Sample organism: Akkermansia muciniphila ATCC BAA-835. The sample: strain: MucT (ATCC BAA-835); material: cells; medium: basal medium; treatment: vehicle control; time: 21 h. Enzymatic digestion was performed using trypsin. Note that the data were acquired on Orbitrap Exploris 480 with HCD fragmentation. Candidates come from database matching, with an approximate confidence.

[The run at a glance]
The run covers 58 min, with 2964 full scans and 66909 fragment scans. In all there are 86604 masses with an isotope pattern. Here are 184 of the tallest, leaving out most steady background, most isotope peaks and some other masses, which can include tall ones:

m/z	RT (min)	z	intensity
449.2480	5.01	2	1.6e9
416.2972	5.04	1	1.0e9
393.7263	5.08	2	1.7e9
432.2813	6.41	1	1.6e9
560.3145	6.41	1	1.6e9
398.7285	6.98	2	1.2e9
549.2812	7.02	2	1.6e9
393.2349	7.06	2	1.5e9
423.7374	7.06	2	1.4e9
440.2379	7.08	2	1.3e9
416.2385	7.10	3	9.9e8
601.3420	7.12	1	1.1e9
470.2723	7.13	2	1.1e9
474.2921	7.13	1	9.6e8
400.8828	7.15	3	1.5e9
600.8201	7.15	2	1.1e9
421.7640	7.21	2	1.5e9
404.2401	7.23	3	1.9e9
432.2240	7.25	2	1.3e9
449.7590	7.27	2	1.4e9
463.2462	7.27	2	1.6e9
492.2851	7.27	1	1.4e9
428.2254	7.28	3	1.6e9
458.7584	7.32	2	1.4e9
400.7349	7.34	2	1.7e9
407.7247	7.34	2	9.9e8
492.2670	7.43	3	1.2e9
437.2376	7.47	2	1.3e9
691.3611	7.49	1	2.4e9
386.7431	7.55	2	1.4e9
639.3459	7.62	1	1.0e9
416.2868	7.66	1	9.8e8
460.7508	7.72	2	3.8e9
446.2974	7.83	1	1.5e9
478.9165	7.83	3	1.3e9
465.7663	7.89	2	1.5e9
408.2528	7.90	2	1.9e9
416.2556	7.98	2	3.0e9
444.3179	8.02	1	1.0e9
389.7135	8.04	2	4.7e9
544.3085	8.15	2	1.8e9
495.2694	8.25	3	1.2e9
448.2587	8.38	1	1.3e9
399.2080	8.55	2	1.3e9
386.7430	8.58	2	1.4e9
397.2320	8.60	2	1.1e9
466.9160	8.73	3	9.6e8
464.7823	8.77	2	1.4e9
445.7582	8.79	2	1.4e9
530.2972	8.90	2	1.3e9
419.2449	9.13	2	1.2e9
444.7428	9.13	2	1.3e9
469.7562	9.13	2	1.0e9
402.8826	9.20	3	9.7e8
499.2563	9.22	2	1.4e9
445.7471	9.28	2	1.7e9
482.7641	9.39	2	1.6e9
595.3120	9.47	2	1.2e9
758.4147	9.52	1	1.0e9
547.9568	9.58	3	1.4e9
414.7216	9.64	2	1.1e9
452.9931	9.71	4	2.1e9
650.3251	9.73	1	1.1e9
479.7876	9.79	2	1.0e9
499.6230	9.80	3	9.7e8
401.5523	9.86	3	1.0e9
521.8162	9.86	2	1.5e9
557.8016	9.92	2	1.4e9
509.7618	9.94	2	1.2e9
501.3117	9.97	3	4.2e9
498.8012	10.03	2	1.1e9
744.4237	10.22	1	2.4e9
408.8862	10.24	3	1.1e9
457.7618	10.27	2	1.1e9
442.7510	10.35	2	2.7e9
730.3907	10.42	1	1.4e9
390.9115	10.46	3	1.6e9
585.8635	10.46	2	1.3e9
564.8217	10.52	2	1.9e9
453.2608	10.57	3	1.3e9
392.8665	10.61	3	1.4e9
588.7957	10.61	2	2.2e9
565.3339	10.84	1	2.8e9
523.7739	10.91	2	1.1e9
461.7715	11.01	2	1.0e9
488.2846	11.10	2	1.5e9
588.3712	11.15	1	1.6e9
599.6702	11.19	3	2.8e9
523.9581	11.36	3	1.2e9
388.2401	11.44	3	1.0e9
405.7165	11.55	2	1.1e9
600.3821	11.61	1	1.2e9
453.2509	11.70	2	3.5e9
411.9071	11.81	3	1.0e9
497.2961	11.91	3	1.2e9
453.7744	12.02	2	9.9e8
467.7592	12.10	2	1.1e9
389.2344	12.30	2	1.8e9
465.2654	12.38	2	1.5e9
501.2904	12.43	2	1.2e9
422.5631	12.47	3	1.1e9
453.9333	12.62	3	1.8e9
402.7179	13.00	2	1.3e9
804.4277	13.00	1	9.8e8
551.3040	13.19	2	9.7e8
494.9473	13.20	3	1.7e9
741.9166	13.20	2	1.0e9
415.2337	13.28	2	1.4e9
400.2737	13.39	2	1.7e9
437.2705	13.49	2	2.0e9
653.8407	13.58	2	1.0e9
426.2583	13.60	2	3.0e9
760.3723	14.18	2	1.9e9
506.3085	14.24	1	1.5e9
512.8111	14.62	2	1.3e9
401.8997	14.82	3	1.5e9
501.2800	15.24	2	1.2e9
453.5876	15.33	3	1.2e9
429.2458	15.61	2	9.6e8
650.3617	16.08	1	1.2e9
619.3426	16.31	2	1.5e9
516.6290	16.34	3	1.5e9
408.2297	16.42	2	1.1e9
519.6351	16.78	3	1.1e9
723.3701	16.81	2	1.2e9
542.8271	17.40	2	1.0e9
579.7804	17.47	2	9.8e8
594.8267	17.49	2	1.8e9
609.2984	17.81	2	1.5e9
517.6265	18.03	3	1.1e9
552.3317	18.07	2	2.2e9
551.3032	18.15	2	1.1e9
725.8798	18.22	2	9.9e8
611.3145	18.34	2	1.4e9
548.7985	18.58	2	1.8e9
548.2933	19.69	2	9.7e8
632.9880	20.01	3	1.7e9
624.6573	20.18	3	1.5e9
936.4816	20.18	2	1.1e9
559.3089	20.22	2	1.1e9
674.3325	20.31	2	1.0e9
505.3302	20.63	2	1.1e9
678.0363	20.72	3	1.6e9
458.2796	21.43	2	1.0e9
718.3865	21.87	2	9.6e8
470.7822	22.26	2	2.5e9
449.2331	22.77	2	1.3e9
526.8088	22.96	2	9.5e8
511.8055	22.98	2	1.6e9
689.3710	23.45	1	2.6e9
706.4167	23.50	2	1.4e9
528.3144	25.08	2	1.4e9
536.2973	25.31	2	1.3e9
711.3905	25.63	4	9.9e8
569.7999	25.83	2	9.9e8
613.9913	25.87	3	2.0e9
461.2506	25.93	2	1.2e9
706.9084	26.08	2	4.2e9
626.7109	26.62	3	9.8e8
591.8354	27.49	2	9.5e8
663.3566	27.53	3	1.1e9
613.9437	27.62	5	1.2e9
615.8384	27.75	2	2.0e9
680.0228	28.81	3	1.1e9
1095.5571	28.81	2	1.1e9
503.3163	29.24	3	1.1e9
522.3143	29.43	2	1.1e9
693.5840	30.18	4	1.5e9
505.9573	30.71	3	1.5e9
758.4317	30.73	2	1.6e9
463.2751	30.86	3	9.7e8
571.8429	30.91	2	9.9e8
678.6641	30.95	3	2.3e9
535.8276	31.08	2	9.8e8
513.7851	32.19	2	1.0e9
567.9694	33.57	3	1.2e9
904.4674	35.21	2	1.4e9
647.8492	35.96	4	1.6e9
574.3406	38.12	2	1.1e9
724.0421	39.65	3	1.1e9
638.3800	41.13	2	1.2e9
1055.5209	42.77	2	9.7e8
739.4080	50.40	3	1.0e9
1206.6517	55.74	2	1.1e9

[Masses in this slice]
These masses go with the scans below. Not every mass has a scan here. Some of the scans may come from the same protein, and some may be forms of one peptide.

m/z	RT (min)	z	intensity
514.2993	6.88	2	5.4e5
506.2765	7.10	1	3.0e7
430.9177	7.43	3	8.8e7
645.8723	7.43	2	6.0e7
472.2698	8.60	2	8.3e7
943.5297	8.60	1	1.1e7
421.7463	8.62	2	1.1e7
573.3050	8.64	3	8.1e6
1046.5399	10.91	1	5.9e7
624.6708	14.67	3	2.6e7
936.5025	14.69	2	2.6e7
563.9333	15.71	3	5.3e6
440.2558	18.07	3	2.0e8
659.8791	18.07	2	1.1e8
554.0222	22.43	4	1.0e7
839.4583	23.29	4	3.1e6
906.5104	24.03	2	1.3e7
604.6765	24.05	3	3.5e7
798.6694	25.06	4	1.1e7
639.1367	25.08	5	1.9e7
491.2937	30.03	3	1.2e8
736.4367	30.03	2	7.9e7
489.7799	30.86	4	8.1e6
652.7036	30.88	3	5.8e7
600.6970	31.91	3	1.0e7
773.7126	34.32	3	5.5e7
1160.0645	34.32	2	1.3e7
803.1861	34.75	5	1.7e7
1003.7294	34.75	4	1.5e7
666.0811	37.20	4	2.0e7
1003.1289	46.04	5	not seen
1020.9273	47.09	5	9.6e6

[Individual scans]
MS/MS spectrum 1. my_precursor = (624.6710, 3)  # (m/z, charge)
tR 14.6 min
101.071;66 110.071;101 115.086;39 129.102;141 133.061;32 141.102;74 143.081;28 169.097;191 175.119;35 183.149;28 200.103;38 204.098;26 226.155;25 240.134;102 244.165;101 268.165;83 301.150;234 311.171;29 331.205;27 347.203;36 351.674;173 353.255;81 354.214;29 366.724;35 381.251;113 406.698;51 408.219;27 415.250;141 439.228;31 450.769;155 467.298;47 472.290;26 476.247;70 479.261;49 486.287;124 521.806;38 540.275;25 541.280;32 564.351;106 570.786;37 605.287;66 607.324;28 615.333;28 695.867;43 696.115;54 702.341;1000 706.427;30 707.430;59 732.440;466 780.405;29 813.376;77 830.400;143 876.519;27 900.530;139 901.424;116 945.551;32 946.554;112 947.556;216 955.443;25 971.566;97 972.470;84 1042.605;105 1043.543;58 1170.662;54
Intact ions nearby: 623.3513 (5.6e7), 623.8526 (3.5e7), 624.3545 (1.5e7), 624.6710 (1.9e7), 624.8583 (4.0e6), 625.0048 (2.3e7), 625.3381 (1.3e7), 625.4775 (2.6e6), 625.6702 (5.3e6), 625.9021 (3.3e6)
Annotated peaks: {"y1": 175.119, "y3": 347.203, "y4": 476.247, "y5": 605.287, "y6": 702.341, "y6++": 351.674, "y7": 830.400, "y9": 972.470, "y11++": 570.786, "b2": 226.155, "b3": 354.214, "b5": 564.351, "b6++": 331.205, "b7": 732.440, "b7++": 366.724, "b8++": 415.250, "b9": 900.530, "b9++": 450.769, "b10": 971.566, "b10++": 486.287, "b11": 1042.605, "b11++": 521.806, "b12": 1170.662, "y7-NH3": 813.376, "y7-H2O++": 406.698, "y9-NH3": 955.443, "b3-NH3++": 169.097, "AA-CO internal": 115.086, "AA internal": 143.081, "AQ internal": 200.103, "APA internal": 240.134, "APAA internal": 311.171, "PAAAQ internal": 439.228, "PAPAAA internal": 479.261, "immonium Q": 101.071}
Match: KPQPIPAPAAAQPEETAR 99%
Protein: Uncharacterized protein (Amuc_0715, B2UQ17)

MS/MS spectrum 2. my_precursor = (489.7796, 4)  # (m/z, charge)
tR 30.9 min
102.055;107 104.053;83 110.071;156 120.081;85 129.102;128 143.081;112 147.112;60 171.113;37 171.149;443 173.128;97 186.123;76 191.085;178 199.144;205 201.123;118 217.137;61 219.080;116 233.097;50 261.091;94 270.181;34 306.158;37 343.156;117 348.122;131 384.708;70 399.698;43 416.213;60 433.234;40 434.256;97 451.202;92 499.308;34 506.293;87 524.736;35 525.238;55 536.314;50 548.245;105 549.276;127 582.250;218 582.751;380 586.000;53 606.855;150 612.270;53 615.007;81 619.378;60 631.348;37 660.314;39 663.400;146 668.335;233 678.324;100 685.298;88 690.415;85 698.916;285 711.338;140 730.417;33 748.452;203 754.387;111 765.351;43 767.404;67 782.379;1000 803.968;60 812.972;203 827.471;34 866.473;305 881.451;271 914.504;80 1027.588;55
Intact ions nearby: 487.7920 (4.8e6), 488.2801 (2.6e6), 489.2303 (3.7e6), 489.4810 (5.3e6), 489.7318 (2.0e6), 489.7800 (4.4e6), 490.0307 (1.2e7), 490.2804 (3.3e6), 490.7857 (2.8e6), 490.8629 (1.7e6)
Annotated peaks: {"y1": 147.112, "y5": 506.293, "y6": 619.378, "y7": 690.415, "y8": 827.471, "y9": 914.504, "y10": 1027.588, "y12++": 606.855, "y13++": 663.400, "y14++": 698.916, "y15++": 748.452, "y15+++": 499.308, "y16++": 812.972, "y17+++": 586.000, "y18+++": 615.007, "b2": 201.123, "y1-H2O": 129.102, "y16-H2O++": 803.968, "a2": 173.128, "SME internal": 348.122, "immonium E": 102.055, "immonium M": 104.053, "immonium H": 110.071}
Match: ISMEVALGKISHAISSGKK 99%
Protein: Uncharacterized protein (Amuc_1910, B2UNK8)

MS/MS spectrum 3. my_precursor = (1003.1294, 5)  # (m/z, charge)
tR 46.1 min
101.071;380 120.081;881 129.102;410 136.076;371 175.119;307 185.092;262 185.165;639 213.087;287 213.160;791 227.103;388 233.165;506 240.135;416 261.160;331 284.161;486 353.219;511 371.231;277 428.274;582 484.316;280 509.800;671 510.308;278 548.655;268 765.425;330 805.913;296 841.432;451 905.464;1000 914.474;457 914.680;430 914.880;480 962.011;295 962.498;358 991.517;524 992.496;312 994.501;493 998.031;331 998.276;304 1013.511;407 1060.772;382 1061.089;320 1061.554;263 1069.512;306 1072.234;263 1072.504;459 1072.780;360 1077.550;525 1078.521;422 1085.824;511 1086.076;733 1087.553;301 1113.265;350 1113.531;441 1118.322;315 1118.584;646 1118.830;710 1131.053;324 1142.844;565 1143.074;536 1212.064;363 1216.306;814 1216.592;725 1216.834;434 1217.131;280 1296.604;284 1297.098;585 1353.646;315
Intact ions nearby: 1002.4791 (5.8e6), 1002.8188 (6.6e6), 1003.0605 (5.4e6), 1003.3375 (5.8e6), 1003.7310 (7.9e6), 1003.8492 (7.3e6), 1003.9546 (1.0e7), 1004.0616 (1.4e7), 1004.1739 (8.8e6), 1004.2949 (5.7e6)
Annotated peaks: nothing assigned
Match: no reliable match

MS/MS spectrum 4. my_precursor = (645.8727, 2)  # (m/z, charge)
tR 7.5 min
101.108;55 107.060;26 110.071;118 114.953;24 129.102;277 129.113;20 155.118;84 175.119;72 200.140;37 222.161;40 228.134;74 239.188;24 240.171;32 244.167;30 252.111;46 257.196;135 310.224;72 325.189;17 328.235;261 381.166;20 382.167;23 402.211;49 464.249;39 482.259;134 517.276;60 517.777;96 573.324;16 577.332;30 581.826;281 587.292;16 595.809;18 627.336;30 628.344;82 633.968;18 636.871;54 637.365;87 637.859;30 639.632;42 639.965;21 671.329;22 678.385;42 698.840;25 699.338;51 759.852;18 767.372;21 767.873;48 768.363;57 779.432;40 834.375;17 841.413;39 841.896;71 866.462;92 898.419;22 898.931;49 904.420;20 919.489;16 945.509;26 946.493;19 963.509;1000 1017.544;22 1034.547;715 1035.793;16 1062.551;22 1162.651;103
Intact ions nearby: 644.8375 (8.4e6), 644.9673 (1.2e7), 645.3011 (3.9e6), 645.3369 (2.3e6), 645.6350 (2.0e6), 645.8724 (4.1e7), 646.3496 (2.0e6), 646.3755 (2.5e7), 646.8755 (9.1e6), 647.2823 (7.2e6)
Annotated peaks: {"y1": 175.119, "y4": 464.249, "y5": 577.332, "y6": 678.385, "y7": 779.432, "y8": 866.462, "y9": 963.509, "y9++": 482.259, "y10": 1034.547, "y10++": 517.777, "y11": 1162.651, "y11++": 581.826, "b2": 257.196, "b3": 328.235, "y9-H2O": 945.509, "y9-NH3": 946.493, "b2-H2O": 239.188, "b2-NH3": 240.171, "b3-H2O": 310.224, "a1": 101.108, "parent-H2O++": 636.871, "parent-NH3++": 637.365, "KA internal": 200.140, "immonium R": 129.113}
Match: KKAPSTTITTSR 99%
Protein: Uncharacterized protein (Amuc_1910, B2UNK8)

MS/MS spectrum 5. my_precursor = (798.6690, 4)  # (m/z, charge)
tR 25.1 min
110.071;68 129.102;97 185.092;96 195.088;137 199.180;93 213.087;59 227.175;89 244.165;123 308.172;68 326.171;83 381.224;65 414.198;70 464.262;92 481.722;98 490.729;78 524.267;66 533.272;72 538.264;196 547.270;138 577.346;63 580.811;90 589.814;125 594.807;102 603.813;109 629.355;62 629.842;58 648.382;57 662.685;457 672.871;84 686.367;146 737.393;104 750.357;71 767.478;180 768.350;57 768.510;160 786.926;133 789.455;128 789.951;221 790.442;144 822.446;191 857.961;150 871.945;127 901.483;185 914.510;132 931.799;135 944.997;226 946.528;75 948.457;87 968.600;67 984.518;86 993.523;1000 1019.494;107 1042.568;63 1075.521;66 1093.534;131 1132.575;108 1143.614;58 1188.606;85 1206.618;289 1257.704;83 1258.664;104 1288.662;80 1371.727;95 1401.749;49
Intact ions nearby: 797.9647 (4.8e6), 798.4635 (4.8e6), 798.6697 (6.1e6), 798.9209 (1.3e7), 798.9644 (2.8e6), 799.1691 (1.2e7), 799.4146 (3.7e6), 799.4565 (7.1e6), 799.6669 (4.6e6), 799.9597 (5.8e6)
Annotated peaks: {"y2": 244.165, "y3": 381.224, "y11": 1257.704, "y11++": 629.355, "y12++": 672.871, "y13++": 737.393, "y14++": 786.926, "y15++": 822.446, "y16++": 857.961, "y17++": 901.483, "y18++": 944.997, "y19++": 993.523, "y19+++": 662.685, "b8++": 490.729, "b9": 1093.534, "b9++": 547.270, "b10": 1206.618, "b10++": 603.813, "y1-H2O": 129.102, "y19-H2O++": 984.518, "b6-H2O": 750.357, "b8-H2O++": 481.722, "b9-H2O": 1075.521, "b9-H2O++": 538.264, "b10-H2O": 1188.606, "b10-H2O++": 594.807, "PS internal": 185.092, "LL-CO internal": 199.180, "PD internal": 213.087, "LL internal": 227.175, "LPD internal": 326.171, "PSSAA internal": 414.198, "immonium H": 110.071}
Match: EMKEHLPDLLPSSAAVESPSLKNSLHHPK 90%
Protein: Uncharacterized protein (Amuc_0715, B2UQ17)

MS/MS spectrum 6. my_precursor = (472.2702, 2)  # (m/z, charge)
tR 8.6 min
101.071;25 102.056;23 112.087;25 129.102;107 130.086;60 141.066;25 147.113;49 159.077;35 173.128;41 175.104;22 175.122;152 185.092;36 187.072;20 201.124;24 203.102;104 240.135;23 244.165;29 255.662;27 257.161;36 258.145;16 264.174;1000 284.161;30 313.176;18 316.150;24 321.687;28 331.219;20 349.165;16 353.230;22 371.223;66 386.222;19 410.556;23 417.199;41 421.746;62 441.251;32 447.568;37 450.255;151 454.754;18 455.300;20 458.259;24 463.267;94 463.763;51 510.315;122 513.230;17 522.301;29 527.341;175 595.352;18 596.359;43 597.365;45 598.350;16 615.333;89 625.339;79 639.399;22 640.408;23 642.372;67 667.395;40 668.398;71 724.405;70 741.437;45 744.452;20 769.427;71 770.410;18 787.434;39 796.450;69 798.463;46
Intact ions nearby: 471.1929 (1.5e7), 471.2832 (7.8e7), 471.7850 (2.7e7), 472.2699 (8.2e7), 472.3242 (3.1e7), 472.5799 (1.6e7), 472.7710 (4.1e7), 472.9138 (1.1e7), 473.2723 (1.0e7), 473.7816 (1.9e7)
Annotated peaks: {"y1": 175.122, "y2": 331.219, "y4": 527.341, "y4++": 264.174, "y5": 642.372, "y5++": 321.687, "y6": 741.437, "y6++": 371.223, "y7++": 421.746, "b2": 203.102, "b4": 417.199, "b7": 769.427, "y4-NH3": 510.315, "y4-NH3++": 255.662, "y5-NH3": 625.339, "y5-NH3++": 313.176, "y6-NH3": 724.405, "b2-H2O": 185.092, "b3-H2O": 284.161, "parent-H2O++": 463.267, "TV-CO internal": 173.128, "TV internal": 201.124, "TVD internal": 316.150, "PVR internal": 353.230, "immonium R-NH3": 112.087}
Match: TTVDPVRR 99%
Protein: Uncharacterized protein (Amuc_1910, B2UNK8)

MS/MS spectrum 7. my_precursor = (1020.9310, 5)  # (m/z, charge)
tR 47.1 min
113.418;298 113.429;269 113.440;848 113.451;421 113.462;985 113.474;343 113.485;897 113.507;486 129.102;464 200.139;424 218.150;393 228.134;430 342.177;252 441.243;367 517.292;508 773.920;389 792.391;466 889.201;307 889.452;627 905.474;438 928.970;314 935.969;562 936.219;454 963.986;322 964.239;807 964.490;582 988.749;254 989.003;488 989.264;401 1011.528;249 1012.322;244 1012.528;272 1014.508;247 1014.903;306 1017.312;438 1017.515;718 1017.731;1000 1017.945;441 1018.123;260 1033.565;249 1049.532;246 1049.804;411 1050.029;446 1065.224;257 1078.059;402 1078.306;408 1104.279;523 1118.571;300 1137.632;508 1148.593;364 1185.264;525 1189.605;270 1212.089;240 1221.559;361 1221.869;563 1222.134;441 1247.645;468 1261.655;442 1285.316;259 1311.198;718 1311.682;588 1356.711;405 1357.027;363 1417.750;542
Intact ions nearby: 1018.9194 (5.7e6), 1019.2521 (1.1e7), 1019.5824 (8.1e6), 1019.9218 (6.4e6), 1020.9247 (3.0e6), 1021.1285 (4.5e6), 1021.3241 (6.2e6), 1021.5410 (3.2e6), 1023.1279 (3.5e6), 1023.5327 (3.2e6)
Annotated peaks: nothing assigned
Match: unidentified

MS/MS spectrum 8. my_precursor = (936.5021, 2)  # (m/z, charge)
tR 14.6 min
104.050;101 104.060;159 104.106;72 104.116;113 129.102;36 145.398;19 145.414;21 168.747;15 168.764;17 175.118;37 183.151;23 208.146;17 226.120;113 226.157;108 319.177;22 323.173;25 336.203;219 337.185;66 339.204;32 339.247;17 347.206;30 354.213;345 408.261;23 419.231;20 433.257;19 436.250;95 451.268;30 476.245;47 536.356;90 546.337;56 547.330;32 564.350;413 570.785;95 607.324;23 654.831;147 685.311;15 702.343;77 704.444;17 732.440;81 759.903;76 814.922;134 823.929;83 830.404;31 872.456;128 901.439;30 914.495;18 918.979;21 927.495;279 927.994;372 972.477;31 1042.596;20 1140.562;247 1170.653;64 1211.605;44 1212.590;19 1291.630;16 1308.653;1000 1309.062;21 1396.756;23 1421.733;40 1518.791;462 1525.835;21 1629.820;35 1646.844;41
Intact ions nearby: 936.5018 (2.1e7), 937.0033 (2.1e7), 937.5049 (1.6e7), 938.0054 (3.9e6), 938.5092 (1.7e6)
Same neutral mass as scan 1, at another charge and at about the same time. Recurring here: scan 1's b12, y1, y3, y4, y6, y7, y9 and y11++.
Annotated peaks: {"y1": 175.118, "y3": 347.206, "y4": 476.245, "y6": 702.343, "y7": 830.404, "y8": 901.439, "y9": 972.477, "y11": 1140.562, "y11++": 570.785, "y12": 1211.605, "y13": 1308.653, "y13++": 654.831, "y14": 1421.733, "y15": 1518.791, "y15++": 759.903, "y16": 1646.844, "y16++": 823.929, "y17++": 872.456, "b2": 226.157, "b3": 354.213, "b4": 451.268, "b5": 564.350, "b7": 732.440, "b11": 1042.596, "b12": 1170.653, "b14": 1396.756, "y6-NH3": 685.311, "y13-NH3": 1291.630, "y16-NH3": 1629.820, "y16-H2O++": 814.922, "b2-H2O": 208.146, "b3-H2O": 336.203, "b3-NH3": 337.185, "b4-H2O": 433.257, "b5-H2O": 546.337, "b5-NH3": 547.330, "a5": 536.356, "a7": 704.444, "parent-H2O++": 927.495, "parent-NH3++": 927.994, "PQ internal": 226.120, "PQP internal": 323.173, "QPI internal": 339.204}
Match: KPQPIPAPAAAQPEETAR 99%
Protein: Uncharacterized protein (Amuc_0715, B2UQ17)

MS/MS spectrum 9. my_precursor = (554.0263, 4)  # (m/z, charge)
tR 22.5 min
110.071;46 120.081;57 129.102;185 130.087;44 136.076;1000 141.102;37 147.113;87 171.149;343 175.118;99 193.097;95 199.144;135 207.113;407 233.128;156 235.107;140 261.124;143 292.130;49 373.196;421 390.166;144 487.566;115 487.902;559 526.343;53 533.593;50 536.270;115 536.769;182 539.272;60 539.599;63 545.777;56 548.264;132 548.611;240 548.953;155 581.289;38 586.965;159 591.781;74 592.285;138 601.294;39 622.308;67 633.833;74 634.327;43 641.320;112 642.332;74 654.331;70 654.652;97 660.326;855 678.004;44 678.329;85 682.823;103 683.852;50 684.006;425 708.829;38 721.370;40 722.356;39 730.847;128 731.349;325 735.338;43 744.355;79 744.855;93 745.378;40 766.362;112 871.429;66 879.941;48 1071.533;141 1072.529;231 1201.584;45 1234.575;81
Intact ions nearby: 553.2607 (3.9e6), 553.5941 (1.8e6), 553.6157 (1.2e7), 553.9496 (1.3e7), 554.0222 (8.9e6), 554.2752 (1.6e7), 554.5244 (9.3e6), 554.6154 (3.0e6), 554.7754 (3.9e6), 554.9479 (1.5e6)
Annotated peaks: {"y1": 175.118, "y3+++": 130.087, "y6": 745.378, "y6++": 373.196, "y11++": 642.332, "y15++": 879.941, "y15+++": 586.965, "y16+++": 641.320, "y17+++": 660.326, "y18+++": 684.006, "b2": 235.107, "b3": 292.130, "y11-NH3++": 633.833, "y15-NH3++": 871.429, "a2": 207.113, "immonium H": 110.071, "immonium F": 120.081, "immonium Y": 136.076}
Match: YAGYDNFVGRPLDGYHGRR 90%
Protein: D-alanyl-D-alanine dipeptidase (Amuc_1627, B2UM03)

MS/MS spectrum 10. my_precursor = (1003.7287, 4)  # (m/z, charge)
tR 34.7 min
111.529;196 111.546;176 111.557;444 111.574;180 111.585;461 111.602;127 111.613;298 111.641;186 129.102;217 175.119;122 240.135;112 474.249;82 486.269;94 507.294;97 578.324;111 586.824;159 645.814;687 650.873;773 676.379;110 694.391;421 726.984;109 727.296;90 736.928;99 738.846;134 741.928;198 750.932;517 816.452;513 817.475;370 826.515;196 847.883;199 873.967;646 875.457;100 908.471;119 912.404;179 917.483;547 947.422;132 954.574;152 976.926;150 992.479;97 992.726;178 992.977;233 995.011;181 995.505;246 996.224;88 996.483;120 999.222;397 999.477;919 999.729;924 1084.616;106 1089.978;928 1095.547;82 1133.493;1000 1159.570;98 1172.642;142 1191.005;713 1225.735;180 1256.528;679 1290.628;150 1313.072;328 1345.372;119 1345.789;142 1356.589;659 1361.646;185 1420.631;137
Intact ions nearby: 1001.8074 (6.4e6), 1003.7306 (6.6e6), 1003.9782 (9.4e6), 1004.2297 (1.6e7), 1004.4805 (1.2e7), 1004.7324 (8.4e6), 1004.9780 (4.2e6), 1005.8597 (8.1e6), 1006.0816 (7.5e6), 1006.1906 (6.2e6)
Annotated peaks: {"y1": 175.119, "y4": 474.249, "y13": 1290.628, "y13++": 645.814, "y15++": 738.846, "y17++": 847.883, "y18++": 912.404, "y19++": 976.926, "y21++": 1089.978, "y21+++": 726.984, "y22++": 1133.493, "y23++": 1191.005, "y24++": 1256.528, "y25++": 1313.072, "y26++": 1356.589, "y27++": 1420.631, "y27+++": 947.422, "b4": 486.269, "b7": 826.515, "b8": 954.574, "b10": 1172.642, "b10++": 586.824, "b11++": 650.873, "b12++": 694.391, "b13++": 750.932, "b14++": 816.452, "b15++": 873.967, "b16++": 917.483, "b20++": 1159.570, "b24++": 1361.646, "b13-H2O++": 741.928, "b16-H2O++": 908.471, "parent-H2O++++": 999.222, "parent-NH3++++": 999.477, "parent-NH3++++ M+1": 999.729}
Match: TLRDKLVQSMKSLMDSPEEESMADGSSSSSAPRPAMR 90%
Protein: Uncharacterized protein (Amuc_1910, B2UNK8)

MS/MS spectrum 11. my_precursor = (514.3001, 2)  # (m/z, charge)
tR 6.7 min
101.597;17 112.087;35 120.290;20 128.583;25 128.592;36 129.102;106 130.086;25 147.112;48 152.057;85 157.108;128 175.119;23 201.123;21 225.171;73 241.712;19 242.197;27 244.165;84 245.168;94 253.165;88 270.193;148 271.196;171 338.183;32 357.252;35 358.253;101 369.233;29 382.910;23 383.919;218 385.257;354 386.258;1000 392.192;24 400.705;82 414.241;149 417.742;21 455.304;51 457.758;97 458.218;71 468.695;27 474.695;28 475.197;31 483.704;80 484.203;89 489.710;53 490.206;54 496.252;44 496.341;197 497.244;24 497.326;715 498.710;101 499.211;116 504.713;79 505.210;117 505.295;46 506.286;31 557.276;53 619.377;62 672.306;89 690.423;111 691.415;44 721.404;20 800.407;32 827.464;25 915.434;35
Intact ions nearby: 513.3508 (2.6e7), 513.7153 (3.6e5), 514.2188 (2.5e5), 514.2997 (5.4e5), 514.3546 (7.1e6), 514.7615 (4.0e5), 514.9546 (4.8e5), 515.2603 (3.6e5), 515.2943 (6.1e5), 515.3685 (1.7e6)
Against scan 2, this peptide measures about 928.50 Da lighter. Shared peaks include that scan's b2, y1, y5, y6, y7 and y8.
Annotated peaks: {"y1": 147.112, "y5": 506.286, "y6": 619.377, "y7": 690.423, "y8": 827.464, "y8++": 414.241, "y9++": 457.758, "b2": 201.123, "b3": 338.183, "y1-H2O": 129.102, "y1-NH3": 130.086, "parent-H2O++": 505.295}
Match: ISHAISSGKK 90%
Protein: Uncharacterized protein (Amuc_1910, B2UNK8)

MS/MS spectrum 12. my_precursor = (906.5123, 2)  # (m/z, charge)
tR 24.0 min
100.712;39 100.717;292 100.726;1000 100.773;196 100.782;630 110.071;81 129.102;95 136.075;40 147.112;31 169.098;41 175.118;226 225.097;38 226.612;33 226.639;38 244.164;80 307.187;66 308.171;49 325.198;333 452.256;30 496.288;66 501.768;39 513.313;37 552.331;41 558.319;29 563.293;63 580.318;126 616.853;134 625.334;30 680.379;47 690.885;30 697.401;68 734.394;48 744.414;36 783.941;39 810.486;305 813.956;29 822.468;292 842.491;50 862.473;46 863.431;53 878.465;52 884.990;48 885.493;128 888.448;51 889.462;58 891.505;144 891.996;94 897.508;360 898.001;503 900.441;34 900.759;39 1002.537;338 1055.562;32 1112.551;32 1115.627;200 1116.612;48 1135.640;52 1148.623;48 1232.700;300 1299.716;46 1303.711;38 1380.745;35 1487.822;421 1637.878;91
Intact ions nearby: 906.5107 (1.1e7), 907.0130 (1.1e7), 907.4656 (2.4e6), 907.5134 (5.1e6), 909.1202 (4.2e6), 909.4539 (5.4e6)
Annotated peaks: {"y1": 175.118, "y5": 513.313, "y7": 697.401, "y8": 810.486, "y11": 1135.640, "y12": 1232.700, "y12++": 616.853, "y15": 1487.822, "y15++": 744.414, "y16++": 822.468, "b2": 169.098, "b3": 325.198, "b6": 580.318, "b10": 1002.537, "b10++": 501.768, "b11": 1115.627, "b11++": 558.319, "b13": 1299.716, "b15++": 734.394, "b16++": 783.941, "b17": 1637.878, "y5-NH3": 496.288, "y7-NH3": 680.379, "y16-NH3++": 813.956, "y17-NH3++": 862.473, "b3-H2O": 307.187, "b3-NH3": 308.171, "b6-NH3": 563.293, "parent-H2O++": 897.508, "parent-NH3++": 898.001}
Match: APRPSAPPVELPSPAVAR 99%
Protein: Uncharacterized protein (Amuc_0715, B2UQ17)

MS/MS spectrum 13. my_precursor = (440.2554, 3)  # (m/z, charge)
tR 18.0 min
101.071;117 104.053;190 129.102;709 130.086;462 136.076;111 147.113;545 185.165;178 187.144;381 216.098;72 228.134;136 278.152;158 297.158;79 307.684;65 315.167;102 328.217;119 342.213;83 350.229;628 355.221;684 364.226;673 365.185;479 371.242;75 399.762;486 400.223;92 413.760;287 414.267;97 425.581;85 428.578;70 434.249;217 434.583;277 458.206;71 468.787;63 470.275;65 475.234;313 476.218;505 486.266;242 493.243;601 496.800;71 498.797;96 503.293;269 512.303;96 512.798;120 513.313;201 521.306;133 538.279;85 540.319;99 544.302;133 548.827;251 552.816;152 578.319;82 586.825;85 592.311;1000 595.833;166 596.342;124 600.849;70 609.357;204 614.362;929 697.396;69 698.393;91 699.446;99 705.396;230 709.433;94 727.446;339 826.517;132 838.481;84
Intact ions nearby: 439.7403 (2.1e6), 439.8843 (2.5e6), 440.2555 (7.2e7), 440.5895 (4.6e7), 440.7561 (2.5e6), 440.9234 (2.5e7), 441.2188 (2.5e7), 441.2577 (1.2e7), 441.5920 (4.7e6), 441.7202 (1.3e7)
Against scan 10, this peptide measures about 2693.14 Da lighter. The peaks in common include that scan's b4, b7 and b10++.
Annotated peaks: {"y1": 147.113, "y2": 278.152, "y3": 365.185, "y4": 493.243, "y5": 592.311, "y6": 705.396, "y9++": 552.816, "y10++": 609.357, "b3": 371.242, "b4": 486.266, "b5": 614.362, "b5++": 307.684, "b6": 727.446, "b6++": 364.226, "b7": 826.517, "b7++": 413.760, "b9++": 521.306, "b10++": 586.825, "y1-H2O": 129.102, "y1-NH3": 130.086, "y4-H2O": 475.234, "y4-NH3": 476.218, "y9-NH3++": 544.302, "b6-H2O": 709.433, "b6-H2O++": 355.221, "b8-H2O++": 468.787, "b9-H2O++": 512.303, "a2": 187.144, "a6": 699.446, "parent-H2O+++": 434.249, "parent-NH3+++": 434.583, "QS internal": 216.098, "VQ internal": 228.134, "VQS-H2O internal": 297.158, "VQS internal": 315.167, "LRDK internal": 513.313, "immonium Q": 101.071, "immonium M": 104.053}
Match: TLRDKLVQSMK 99%
Protein: Uncharacterized protein (Amuc_1910, B2UNK8)

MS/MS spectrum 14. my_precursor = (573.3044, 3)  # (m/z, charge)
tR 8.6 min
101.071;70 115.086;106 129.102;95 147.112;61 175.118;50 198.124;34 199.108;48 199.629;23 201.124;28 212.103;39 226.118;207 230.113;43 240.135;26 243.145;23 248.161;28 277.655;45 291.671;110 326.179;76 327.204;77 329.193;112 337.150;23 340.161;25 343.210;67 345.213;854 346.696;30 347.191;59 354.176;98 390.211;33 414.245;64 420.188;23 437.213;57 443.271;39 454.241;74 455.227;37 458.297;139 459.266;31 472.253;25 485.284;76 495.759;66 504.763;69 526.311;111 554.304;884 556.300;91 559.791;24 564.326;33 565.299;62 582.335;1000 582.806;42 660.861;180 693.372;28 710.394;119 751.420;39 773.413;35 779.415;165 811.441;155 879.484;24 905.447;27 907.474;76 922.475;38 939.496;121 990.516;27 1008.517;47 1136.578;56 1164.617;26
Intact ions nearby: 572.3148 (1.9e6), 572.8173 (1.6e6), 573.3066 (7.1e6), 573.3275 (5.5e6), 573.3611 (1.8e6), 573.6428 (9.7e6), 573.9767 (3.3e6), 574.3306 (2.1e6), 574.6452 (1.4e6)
Annotated peaks: {"y1": 175.118, "y3": 343.210, "y4": 414.245, "y5": 485.284, "y5++": 243.145, "y6": 582.335, "y6++": 291.671, "y7": 710.394, "y8": 811.441, "y9": 939.496, "y11": 1164.617, "y11++": 582.806, "b3": 329.193, "b5": 554.304, "b5++": 277.655, "b6++": 326.179, "b7": 779.415, "b7++": 390.211, "b8": 907.474, "b8++": 454.241, "b9": 1008.517, "b9++": 504.763, "b10": 1136.578, "y7-NH3": 693.372, "y7-NH3++": 347.191, "y9-NH3": 922.475, "b9-H2O": 990.516, "b9-H2O++": 495.759, "b10-H2O++": 559.791, "a5": 526.311, "a7": 751.420, "a8": 879.484, "PQ-CO internal": 198.124, "TP internal": 199.108, "QT-H2O internal": 212.103, "PQ internal": 226.118, "QT internal": 230.113, "PAA internal": 240.135, "QPQ internal": 354.176, "PQQT internal": 455.227, "immonium Q": 101.071}
Match: RATPQPQQTQPAAPAR 90%
Protein: Uncharacterized protein (Amuc_0715, B2UQ17)

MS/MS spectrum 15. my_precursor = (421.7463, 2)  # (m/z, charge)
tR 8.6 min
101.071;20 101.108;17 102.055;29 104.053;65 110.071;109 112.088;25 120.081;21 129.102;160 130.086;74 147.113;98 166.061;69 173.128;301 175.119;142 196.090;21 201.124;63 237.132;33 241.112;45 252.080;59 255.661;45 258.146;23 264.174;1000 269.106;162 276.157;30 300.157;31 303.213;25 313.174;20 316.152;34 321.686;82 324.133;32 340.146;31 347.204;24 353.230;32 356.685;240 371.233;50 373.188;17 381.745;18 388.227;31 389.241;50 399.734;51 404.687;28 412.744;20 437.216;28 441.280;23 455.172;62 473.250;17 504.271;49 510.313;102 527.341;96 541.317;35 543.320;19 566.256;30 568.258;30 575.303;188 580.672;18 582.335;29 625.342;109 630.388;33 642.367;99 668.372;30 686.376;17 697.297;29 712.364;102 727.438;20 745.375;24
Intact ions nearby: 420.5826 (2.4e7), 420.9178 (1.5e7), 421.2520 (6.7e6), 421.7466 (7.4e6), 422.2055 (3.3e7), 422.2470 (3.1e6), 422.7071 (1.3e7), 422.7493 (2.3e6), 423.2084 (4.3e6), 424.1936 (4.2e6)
Annotated peaks: {"y1": 175.119, "y4": 527.341, "y4++": 264.174, "y5": 642.367, "y5++": 321.686, "b2": 201.124, "b3": 316.152, "b6": 668.372, "y4-NH3": 510.313, "y4-NH3++": 255.661, "y5-NH3": 625.342, "y5-NH3++": 313.174, "a2": 173.128, "parent-H2O++": 412.744, "PVR internal": 353.230, "immonium R-NH3": 112.088}
Match: TVDPVRR 25% / another sequence or form 75%
Protein: Uncharacterized protein (Amuc_1910, B2UNK8), if the peptide is right

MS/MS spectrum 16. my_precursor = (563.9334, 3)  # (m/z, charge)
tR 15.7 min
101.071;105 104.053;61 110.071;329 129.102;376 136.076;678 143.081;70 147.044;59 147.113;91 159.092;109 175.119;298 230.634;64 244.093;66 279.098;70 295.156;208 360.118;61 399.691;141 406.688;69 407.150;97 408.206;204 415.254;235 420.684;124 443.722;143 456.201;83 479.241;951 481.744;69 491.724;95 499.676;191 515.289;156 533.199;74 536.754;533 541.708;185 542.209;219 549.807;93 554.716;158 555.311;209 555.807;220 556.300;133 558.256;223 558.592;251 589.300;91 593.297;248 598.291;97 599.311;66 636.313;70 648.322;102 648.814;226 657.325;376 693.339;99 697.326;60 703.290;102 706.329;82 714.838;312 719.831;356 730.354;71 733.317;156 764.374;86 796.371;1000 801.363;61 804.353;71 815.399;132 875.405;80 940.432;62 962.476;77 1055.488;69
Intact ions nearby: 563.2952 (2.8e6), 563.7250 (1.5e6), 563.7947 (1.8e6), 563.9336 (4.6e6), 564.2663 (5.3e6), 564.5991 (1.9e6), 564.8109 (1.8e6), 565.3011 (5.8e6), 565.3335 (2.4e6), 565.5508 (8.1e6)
Annotated peaks: nothing assigned
Match: unidentified

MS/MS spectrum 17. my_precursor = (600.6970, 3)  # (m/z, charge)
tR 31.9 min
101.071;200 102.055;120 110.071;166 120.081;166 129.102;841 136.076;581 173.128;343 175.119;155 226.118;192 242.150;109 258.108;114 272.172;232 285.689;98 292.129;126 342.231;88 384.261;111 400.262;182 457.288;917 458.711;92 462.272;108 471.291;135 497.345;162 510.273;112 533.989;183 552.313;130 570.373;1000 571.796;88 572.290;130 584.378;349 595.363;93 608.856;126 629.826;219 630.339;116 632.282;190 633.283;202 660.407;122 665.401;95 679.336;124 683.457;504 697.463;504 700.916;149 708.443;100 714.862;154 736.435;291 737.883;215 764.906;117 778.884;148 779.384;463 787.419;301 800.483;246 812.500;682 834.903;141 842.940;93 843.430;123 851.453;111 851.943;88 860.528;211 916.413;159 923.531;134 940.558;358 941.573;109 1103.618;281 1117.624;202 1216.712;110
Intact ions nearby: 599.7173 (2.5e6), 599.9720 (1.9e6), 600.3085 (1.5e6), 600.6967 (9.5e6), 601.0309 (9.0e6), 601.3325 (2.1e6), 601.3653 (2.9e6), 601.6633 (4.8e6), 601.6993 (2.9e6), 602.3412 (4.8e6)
Annotated peaks: {"y1": 175.119, "y2": 272.172, "y4": 457.288, "y5": 570.373, "y5++": 285.689, "y6": 683.457, "y6++": 342.231, "y7": 812.500, "y8": 940.558, "y9": 1103.618, "y9++": 552.313, "y10": 1216.712, "y10++": 608.856, "y11++": 665.401, "y13++": 736.435, "y14++": 800.483, "y14+++": 533.989, "b5": 471.291, "b6": 584.378, "b7": 697.463, "b8": 860.528, "b10": 1117.624, "b13++": 700.916, "y8-NH3": 923.531, "y8-NH3++": 462.272, "a2": 173.128, "QE internal": 258.108, "YQ internal": 292.129, "LKAA internal": 384.261, "immonium Q": 101.071, "immonium E": 102.055, "immonium Y": 136.076}
Match: SLKAAILYQEILGKPR 99%
Protein: Uncharacterized protein (Amuc_0715, B2UQ17)

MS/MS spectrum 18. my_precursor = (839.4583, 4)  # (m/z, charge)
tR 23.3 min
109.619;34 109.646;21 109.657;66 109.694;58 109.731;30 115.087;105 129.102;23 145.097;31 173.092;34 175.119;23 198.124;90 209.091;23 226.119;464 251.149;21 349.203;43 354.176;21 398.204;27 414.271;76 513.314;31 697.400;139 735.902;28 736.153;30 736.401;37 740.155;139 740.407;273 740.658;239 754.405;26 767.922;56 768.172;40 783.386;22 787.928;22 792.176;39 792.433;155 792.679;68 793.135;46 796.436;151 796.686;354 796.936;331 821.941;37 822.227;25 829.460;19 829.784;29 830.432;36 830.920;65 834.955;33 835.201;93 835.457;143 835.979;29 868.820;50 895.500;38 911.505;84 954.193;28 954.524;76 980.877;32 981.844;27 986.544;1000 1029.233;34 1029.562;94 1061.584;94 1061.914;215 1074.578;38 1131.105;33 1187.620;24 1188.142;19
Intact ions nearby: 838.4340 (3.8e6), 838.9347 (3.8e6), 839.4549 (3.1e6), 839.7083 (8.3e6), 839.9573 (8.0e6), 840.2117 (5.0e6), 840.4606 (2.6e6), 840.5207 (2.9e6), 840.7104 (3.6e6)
Against scan 12, this peptide measures about 1542.79 Da heavier. Shared peaks include scan 12's y1, y5 and y7.
Annotated peaks: {"y1": 175.119, "y5": 513.314, "y7": 697.400, "y7++": 349.203, "y26+++": 868.820, "y27+++": 911.505, "y28+++": 954.193, "y29+++": 986.544, "y30+++": 1029.233, "y31+++": 1061.584, "y31++++": 796.436, "b2": 173.092, "b4": 398.204, "y15-NH3++": 735.902, "a2": 145.097, "parent-H2O++++": 834.955, "parent-NH3++++": 835.201, "QPQ internal": 354.176, "y15-NH3++ M+1": 736.401, "y31++++ M+1": 796.686, "y31++++ M+2": 796.936, "parent-NH3++++ M+1": 835.457, "y28+++ M+1": 954.524, "y30+++ M+1": 1029.562, "y31+++ M+1": 1061.914}
Match: ATPQPQQTQPAAPARAPRPSAPPVELPSPAVAR 90%
Protein: Uncharacterized protein (Amuc_0715, B2UQ17)

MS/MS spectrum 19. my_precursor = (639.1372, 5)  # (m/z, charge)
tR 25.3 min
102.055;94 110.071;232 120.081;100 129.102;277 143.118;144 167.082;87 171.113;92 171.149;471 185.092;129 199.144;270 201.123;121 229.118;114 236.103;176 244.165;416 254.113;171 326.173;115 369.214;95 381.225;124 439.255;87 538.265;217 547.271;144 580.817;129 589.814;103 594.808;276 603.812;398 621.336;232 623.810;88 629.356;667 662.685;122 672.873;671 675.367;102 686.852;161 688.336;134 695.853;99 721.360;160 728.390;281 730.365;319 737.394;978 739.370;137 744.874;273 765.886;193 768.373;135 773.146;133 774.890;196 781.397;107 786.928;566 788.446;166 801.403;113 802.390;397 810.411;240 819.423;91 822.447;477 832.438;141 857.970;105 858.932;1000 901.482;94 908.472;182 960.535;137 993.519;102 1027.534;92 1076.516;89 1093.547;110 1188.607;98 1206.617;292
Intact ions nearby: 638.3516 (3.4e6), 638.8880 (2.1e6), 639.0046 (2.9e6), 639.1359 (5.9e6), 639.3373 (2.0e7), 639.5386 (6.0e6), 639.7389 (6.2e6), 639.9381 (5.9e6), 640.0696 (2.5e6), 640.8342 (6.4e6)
The same neutral mass as scan 5, at another charge and at about the same time. The peaks in common include scan 5's y12++, y13++, y14++, y15++, y16++, y17++, y19++ and y19+++.
Annotated peaks: {"y2": 244.165, "y3": 381.225, "y7": 832.438, "y8": 960.535, "y11++": 629.356, "y12++": 672.873, "y13++": 737.394, "y14++": 786.928, "y15++": 822.447, "y16++": 857.970, "y17++": 901.482, "y19++": 993.519, "y19+++": 662.685, "b6": 768.373, "b9++": 547.271, "b10": 1206.617, "b10++": 603.812, "b12++": 695.853, "b13++": 739.370, "b14++": 774.890, "b15++": 810.411, "y1-H2O": 129.102, "y13-H2O++": 728.390, "b9-NH3": 1076.516, "b9-H2O++": 538.265, "b10-H2O": 1188.607, "b10-H2O++": 594.808, "b12-H2O++": 686.852, "b13-H2O++": 730.365, "b14-H2O++": 765.886, "b15-H2O++": 801.403, "a1": 102.055, "AV-CO internal": 143.118, "PS-H2O internal": 167.082, "AV internal": 171.113, "PS internal": 185.092, "SL internal": 201.123, "DL internal": 229.118, "LPD internal": 326.173, "LPDL internal": 439.255, "immonium H": 110.071}
Match: EMKEHLPDLLPSSAAVESPSLKNSLHHPK 99%
Protein: Uncharacterized protein (Amuc_0715, B2UQ17)

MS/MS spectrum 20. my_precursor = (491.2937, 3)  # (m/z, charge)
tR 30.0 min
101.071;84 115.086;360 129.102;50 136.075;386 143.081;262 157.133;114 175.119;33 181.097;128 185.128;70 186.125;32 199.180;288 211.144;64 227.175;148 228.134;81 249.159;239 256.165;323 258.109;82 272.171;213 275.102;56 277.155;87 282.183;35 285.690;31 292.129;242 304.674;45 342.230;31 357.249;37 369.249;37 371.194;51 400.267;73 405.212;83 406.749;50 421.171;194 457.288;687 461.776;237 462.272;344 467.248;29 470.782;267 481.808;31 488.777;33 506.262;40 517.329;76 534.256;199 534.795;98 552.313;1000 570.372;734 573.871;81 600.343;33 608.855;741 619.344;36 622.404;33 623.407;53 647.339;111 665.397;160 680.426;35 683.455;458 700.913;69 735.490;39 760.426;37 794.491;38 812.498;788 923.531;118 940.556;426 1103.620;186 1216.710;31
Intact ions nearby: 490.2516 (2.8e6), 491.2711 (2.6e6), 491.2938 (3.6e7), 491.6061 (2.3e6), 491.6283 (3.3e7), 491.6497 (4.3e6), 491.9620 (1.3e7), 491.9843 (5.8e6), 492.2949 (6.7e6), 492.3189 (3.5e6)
Compared with scan 17, this peptide measures about 328.21 Da lighter. Shared peaks include scan 17's y6++, y7, y8, y9, y9++, y10, y10++ and y11++. Shifted by that mass: scan 17's b5 to 143.081 (b2 here), b6 to 256.165 (b3 here), b7 to 369.249 (b4 here).
Annotated peaks: {"y1": 175.119, "y2": 272.171, "y3": 400.267, "y4": 457.288, "y5": 570.372, "y5++": 285.690, "y6": 683.455, "y6++": 342.230, "y7": 812.498, "y7++": 406.749, "y8": 940.556, "y8++": 470.782, "y9": 1103.620, "y9++": 552.313, "y10": 1216.710, "y10++": 608.855, "y11++": 665.397, "y12++": 700.913, "b2": 143.081, "b3": 256.165, "b4": 369.249, "y7-H2O": 794.491, "y8-NH3": 923.531, "y8-H2O++": 461.776, "y8-NH3++": 462.272, "y10-NH3++": 600.343, "a2": 115.086, "AI-CO internal": 157.133, "AI internal": 185.128, "GK internal": 186.125, "IL-CO internal": 199.180, "IL internal": 227.175, "LY-CO internal": 249.159, "QE internal": 258.109, "LY internal": 277.155, "YQ internal": 292.129, "QEI internal": 371.194, "LYQ internal": 405.212, "YQE internal": 421.171, "LYQE internal": 534.256, "immonium Q": 101.071, "immonium Y": 136.075}
Match: AAILYQEILGKPR 99%
Protein: Uncharacterized protein (Amuc_0715, B2UQ17)

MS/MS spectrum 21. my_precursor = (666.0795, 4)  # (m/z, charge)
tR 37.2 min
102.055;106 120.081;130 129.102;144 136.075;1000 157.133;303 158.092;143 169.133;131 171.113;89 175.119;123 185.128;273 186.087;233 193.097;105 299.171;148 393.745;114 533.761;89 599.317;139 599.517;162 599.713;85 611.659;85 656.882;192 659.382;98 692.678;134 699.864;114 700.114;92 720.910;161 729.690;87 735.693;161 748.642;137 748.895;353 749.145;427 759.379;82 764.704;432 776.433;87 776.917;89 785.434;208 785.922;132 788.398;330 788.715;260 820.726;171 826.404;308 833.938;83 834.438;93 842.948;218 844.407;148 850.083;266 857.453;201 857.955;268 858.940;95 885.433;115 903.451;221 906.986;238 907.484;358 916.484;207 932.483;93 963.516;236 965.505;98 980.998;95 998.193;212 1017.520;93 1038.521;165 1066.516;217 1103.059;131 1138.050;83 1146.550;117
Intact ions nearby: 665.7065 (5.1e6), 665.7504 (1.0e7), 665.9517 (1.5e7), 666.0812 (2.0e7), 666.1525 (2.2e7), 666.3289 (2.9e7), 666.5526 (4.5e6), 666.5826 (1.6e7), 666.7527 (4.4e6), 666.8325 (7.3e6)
Annotated peaks: {"y1": 175.119, "y5++": 393.745, "y11++": 656.882, "y12++": 720.910, "y13++": 785.434, "y14++": 842.948, "y15++": 916.484, "y16++": 980.998, "y17++": 1038.521, "y17+++": 692.678, "y18+++": 735.693, "y19++": 1146.550, "y19+++": 764.704, "y21+++": 826.404, "y22+++": 850.083, "b2": 185.128, "b3": 299.171, "y1-NH3": 158.092, "y13-H2O++": 776.433, "y13-NH3++": 776.917, "y14-H2O++": 833.938, "y14-NH3++": 834.438, "y15-H2O++": 907.484, "y19-NH3++": 1138.050, "a2": 157.133, "AV internal": 171.113, "AN internal": 186.087, "immonium E": 102.055, "immonium F": 120.081}
Match: IANASEDEFDEQGAAVLDRLRWR 99%
Protein: Uncharacterized protein (Amuc_1910, B2UNK8)

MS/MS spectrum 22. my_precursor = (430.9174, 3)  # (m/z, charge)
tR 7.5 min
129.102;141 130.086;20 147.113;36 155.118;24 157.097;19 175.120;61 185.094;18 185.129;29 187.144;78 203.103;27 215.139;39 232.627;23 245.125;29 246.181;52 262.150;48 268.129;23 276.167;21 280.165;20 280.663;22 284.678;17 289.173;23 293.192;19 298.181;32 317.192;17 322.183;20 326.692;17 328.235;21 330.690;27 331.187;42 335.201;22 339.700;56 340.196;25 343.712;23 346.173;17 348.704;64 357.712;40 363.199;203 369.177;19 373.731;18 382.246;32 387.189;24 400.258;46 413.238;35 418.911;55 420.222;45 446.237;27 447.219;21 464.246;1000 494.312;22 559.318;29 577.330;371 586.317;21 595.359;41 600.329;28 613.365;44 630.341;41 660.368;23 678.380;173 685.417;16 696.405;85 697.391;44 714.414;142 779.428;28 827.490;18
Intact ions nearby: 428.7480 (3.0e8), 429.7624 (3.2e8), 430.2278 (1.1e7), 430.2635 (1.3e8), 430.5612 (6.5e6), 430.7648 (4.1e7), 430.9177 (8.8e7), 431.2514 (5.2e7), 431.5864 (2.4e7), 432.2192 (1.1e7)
The same neutral mass as scan 4, in a different charge state and at about the same time. Recurring here: scan 4's b3, y1, y4, y5, y6 and y7.
Annotated peaks: {"y1": 175.120, "y2": 262.150, "y3": 363.199, "y4": 464.246, "y4++": 232.627, "y5": 577.330, "y5++": 289.173, "y6": 678.380, "y7": 779.428, "b2++": 129.102, "b3": 328.235, "b6": 613.365, "b7": 714.414, "b7++": 357.712, "b8": 827.490, "y2-NH3": 245.125, "y3-NH3": 346.173, "y4-H2O": 446.237, "y4-NH3": 447.219, "y5-H2O": 559.318, "y5-H2O++": 280.165, "y6-H2O": 660.368, "y6-H2O++": 330.690, "b5-H2O": 494.312, "b6-H2O": 595.359, "b6-H2O++": 298.181, "b7-H2O": 696.405, "b7-NH3": 697.391, "b7-H2O++": 348.704, "PS-CO internal": 157.097, "PS internal": 185.094, "TI-CO internal": 187.144, "TT internal": 203.103, "TI internal": 215.139, "PSTT internal": 387.189}
Match: KKAPSTTITTSR 99%
Protein: Uncharacterized protein (Amuc_1910, B2UNK8)

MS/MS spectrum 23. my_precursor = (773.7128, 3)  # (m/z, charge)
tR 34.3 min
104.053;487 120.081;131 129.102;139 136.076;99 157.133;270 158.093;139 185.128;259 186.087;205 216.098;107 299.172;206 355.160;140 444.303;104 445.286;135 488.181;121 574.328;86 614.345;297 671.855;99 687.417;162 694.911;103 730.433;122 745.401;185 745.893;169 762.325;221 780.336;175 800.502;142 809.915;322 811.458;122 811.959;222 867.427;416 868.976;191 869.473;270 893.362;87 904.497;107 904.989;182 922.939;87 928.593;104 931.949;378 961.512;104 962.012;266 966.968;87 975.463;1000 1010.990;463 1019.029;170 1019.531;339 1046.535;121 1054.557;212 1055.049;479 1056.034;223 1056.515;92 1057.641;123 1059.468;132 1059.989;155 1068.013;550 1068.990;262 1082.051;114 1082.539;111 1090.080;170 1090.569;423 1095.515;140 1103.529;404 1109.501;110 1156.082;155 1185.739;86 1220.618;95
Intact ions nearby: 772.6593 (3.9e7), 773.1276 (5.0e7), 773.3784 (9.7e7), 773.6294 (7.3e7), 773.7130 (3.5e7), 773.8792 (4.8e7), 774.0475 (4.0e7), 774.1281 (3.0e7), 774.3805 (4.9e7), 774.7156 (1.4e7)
Compared with scan 21, the neutral mass is about 342.17 Da lighter. Shared peaks include scan 21's b2 and b3. Shifted by that mass, divided by the ion's charge: that scan's y13++ to 614.345 (y11++ here), y14++ to 671.855 (y12++ here), y15++ to 745.401 (y13++ here), y16++ to 809.915 (y14++ here), y17++ to 867.427 (y15++ here).
Annotated peaks: {"y3": 444.303, "y11++": 614.345, "y12++": 671.855, "y13++": 745.401, "y14++": 809.915, "y15++": 867.427, "y16++": 931.949, "y17++": 975.463, "y18++": 1010.990, "y19++": 1068.013, "y20++": 1103.529, "b2": 185.128, "b3": 299.172, "y1-NH3": 158.093, "y16-H2O++": 922.939, "y17-NH3++": 966.968, "a2": 157.133, "AN internal": 186.087, "immonium F": 120.081}
Match: IANASEDEFDEQGAAVLDRLR 99%
Protein: Uncharacterized protein (Amuc_1910, B2UNK8)
Probable co-eluting peptide: QSTMGFGAMAADNADYAAMKEKILEAARK/4 at m/z 773.13, with b2 216.098, y4 445.286, y5 574.328, y6 687.417, b8 780.336, y7 800.502, y8 928.593, y9 1057.641, y10 1185.739

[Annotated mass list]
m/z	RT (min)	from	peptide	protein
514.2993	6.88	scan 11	ISHAISSGKK	Uncharacterized protein (B2UNK8)
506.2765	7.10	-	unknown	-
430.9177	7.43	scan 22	KKAPSTTITTSR	Uncharacterized protein (B2UNK8)
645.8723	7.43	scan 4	KKAPSTTITTSR	Uncharacterized protein (B2UNK8)
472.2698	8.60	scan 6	TTVDPVRR	Uncharacterized protein (B2UNK8)
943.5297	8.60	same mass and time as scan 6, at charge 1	TTVDPVRR	Uncharacterized protein (B2UNK8)
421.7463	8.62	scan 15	TVDPVRR (only a guess)	Uncharacterized protein (B2UNK8), if the peptide is right
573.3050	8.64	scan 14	RATPQPQQTQPAAPAR	Uncharacterized protein (B2UQ17)
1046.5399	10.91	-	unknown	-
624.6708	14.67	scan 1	KPQPIPAPAAAQPEETAR	Uncharacterized protein (B2UQ17)
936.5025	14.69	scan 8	KPQPIPAPAAAQPEETAR	Uncharacterized protein (B2UQ17)
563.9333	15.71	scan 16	unknown	-
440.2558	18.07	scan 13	TLRDKLVQSMK	Uncharacterized protein (B2UNK8)
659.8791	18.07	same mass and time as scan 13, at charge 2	TLRDKLVQSMK	Uncharacterized protein (B2UNK8)
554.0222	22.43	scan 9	YAGYDNFVGRPLDGYHGRR	D-alanyl-D-alanine dipeptidase (B2UM03)
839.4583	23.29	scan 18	ATPQPQQTQPAAPARAPRPSAPPVELPSPAVAR	Uncharacterized protein (B2UQ17)
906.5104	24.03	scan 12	APRPSAPPVELPSPAVAR	Uncharacterized protein (B2UQ17)
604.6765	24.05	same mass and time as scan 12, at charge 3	APRPSAPPVELPSPAVAR	Uncharacterized protein (B2UQ17)
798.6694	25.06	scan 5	EMKEHLPDLLPSSAAVESPSLKNSLHHPK	Uncharacterized protein (B2UQ17)
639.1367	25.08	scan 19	EMKEHLPDLLPSSAAVESPSLKNSLHHPK	Uncharacterized protein (B2UQ17)
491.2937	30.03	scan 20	AAILYQEILGKPR	Uncharacterized protein (B2UQ17)
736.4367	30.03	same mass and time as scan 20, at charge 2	AAILYQEILGKPR	Uncharacterized protein (B2UQ17)
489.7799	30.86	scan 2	ISMEVALGKISHAISSGKK	Uncharacterized protein (B2UNK8)
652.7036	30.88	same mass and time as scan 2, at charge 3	ISMEVALGKISHAISSGKK	Uncharacterized protein (B2UNK8)
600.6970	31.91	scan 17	SLKAAILYQEILGKPR	Uncharacterized protein (B2UQ17)
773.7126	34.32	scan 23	IANASEDEFDEQGAAVLDRLR	Uncharacterized protein (B2UNK8)
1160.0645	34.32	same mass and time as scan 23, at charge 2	IANASEDEFDEQGAAVLDRLR	Uncharacterized protein (B2UNK8)
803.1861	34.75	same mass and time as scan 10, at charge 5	TLRDKLVQSMKSLMDSPEEESMADGSSSSSAPRPAMR	Uncharacterized protein (B2UNK8)
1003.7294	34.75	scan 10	TLRDKLVQSMKSLMDSPEEESMADGSSSSSAPRPAMR	Uncharacterized protein (B2UNK8)
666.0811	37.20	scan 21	IANASEDEFDEQGAAVLDRLRWR	Uncharacterized protein (B2UNK8)
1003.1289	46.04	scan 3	unknown	-
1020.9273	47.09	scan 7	unknown	-

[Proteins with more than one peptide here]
- Scans 1, 5, 8, 12, 14, 17, 18, 19 and 20: 7 peptides of Uncharacterized protein (Amuc_0715, B2UQ17). These scans cover residues 69-120 and 159-203 of its 213 residues.
- Scans 2, 4, 6, 10, 11, 13, 21, 22 and 23: 8 peptides of Uncharacterized protein (Amuc_1910, B2UNK8). These scans cover residues 261-279, 286-308, 332-339, 345-381 and 385-396 of its 426 residues. Scan 15 may belong here too.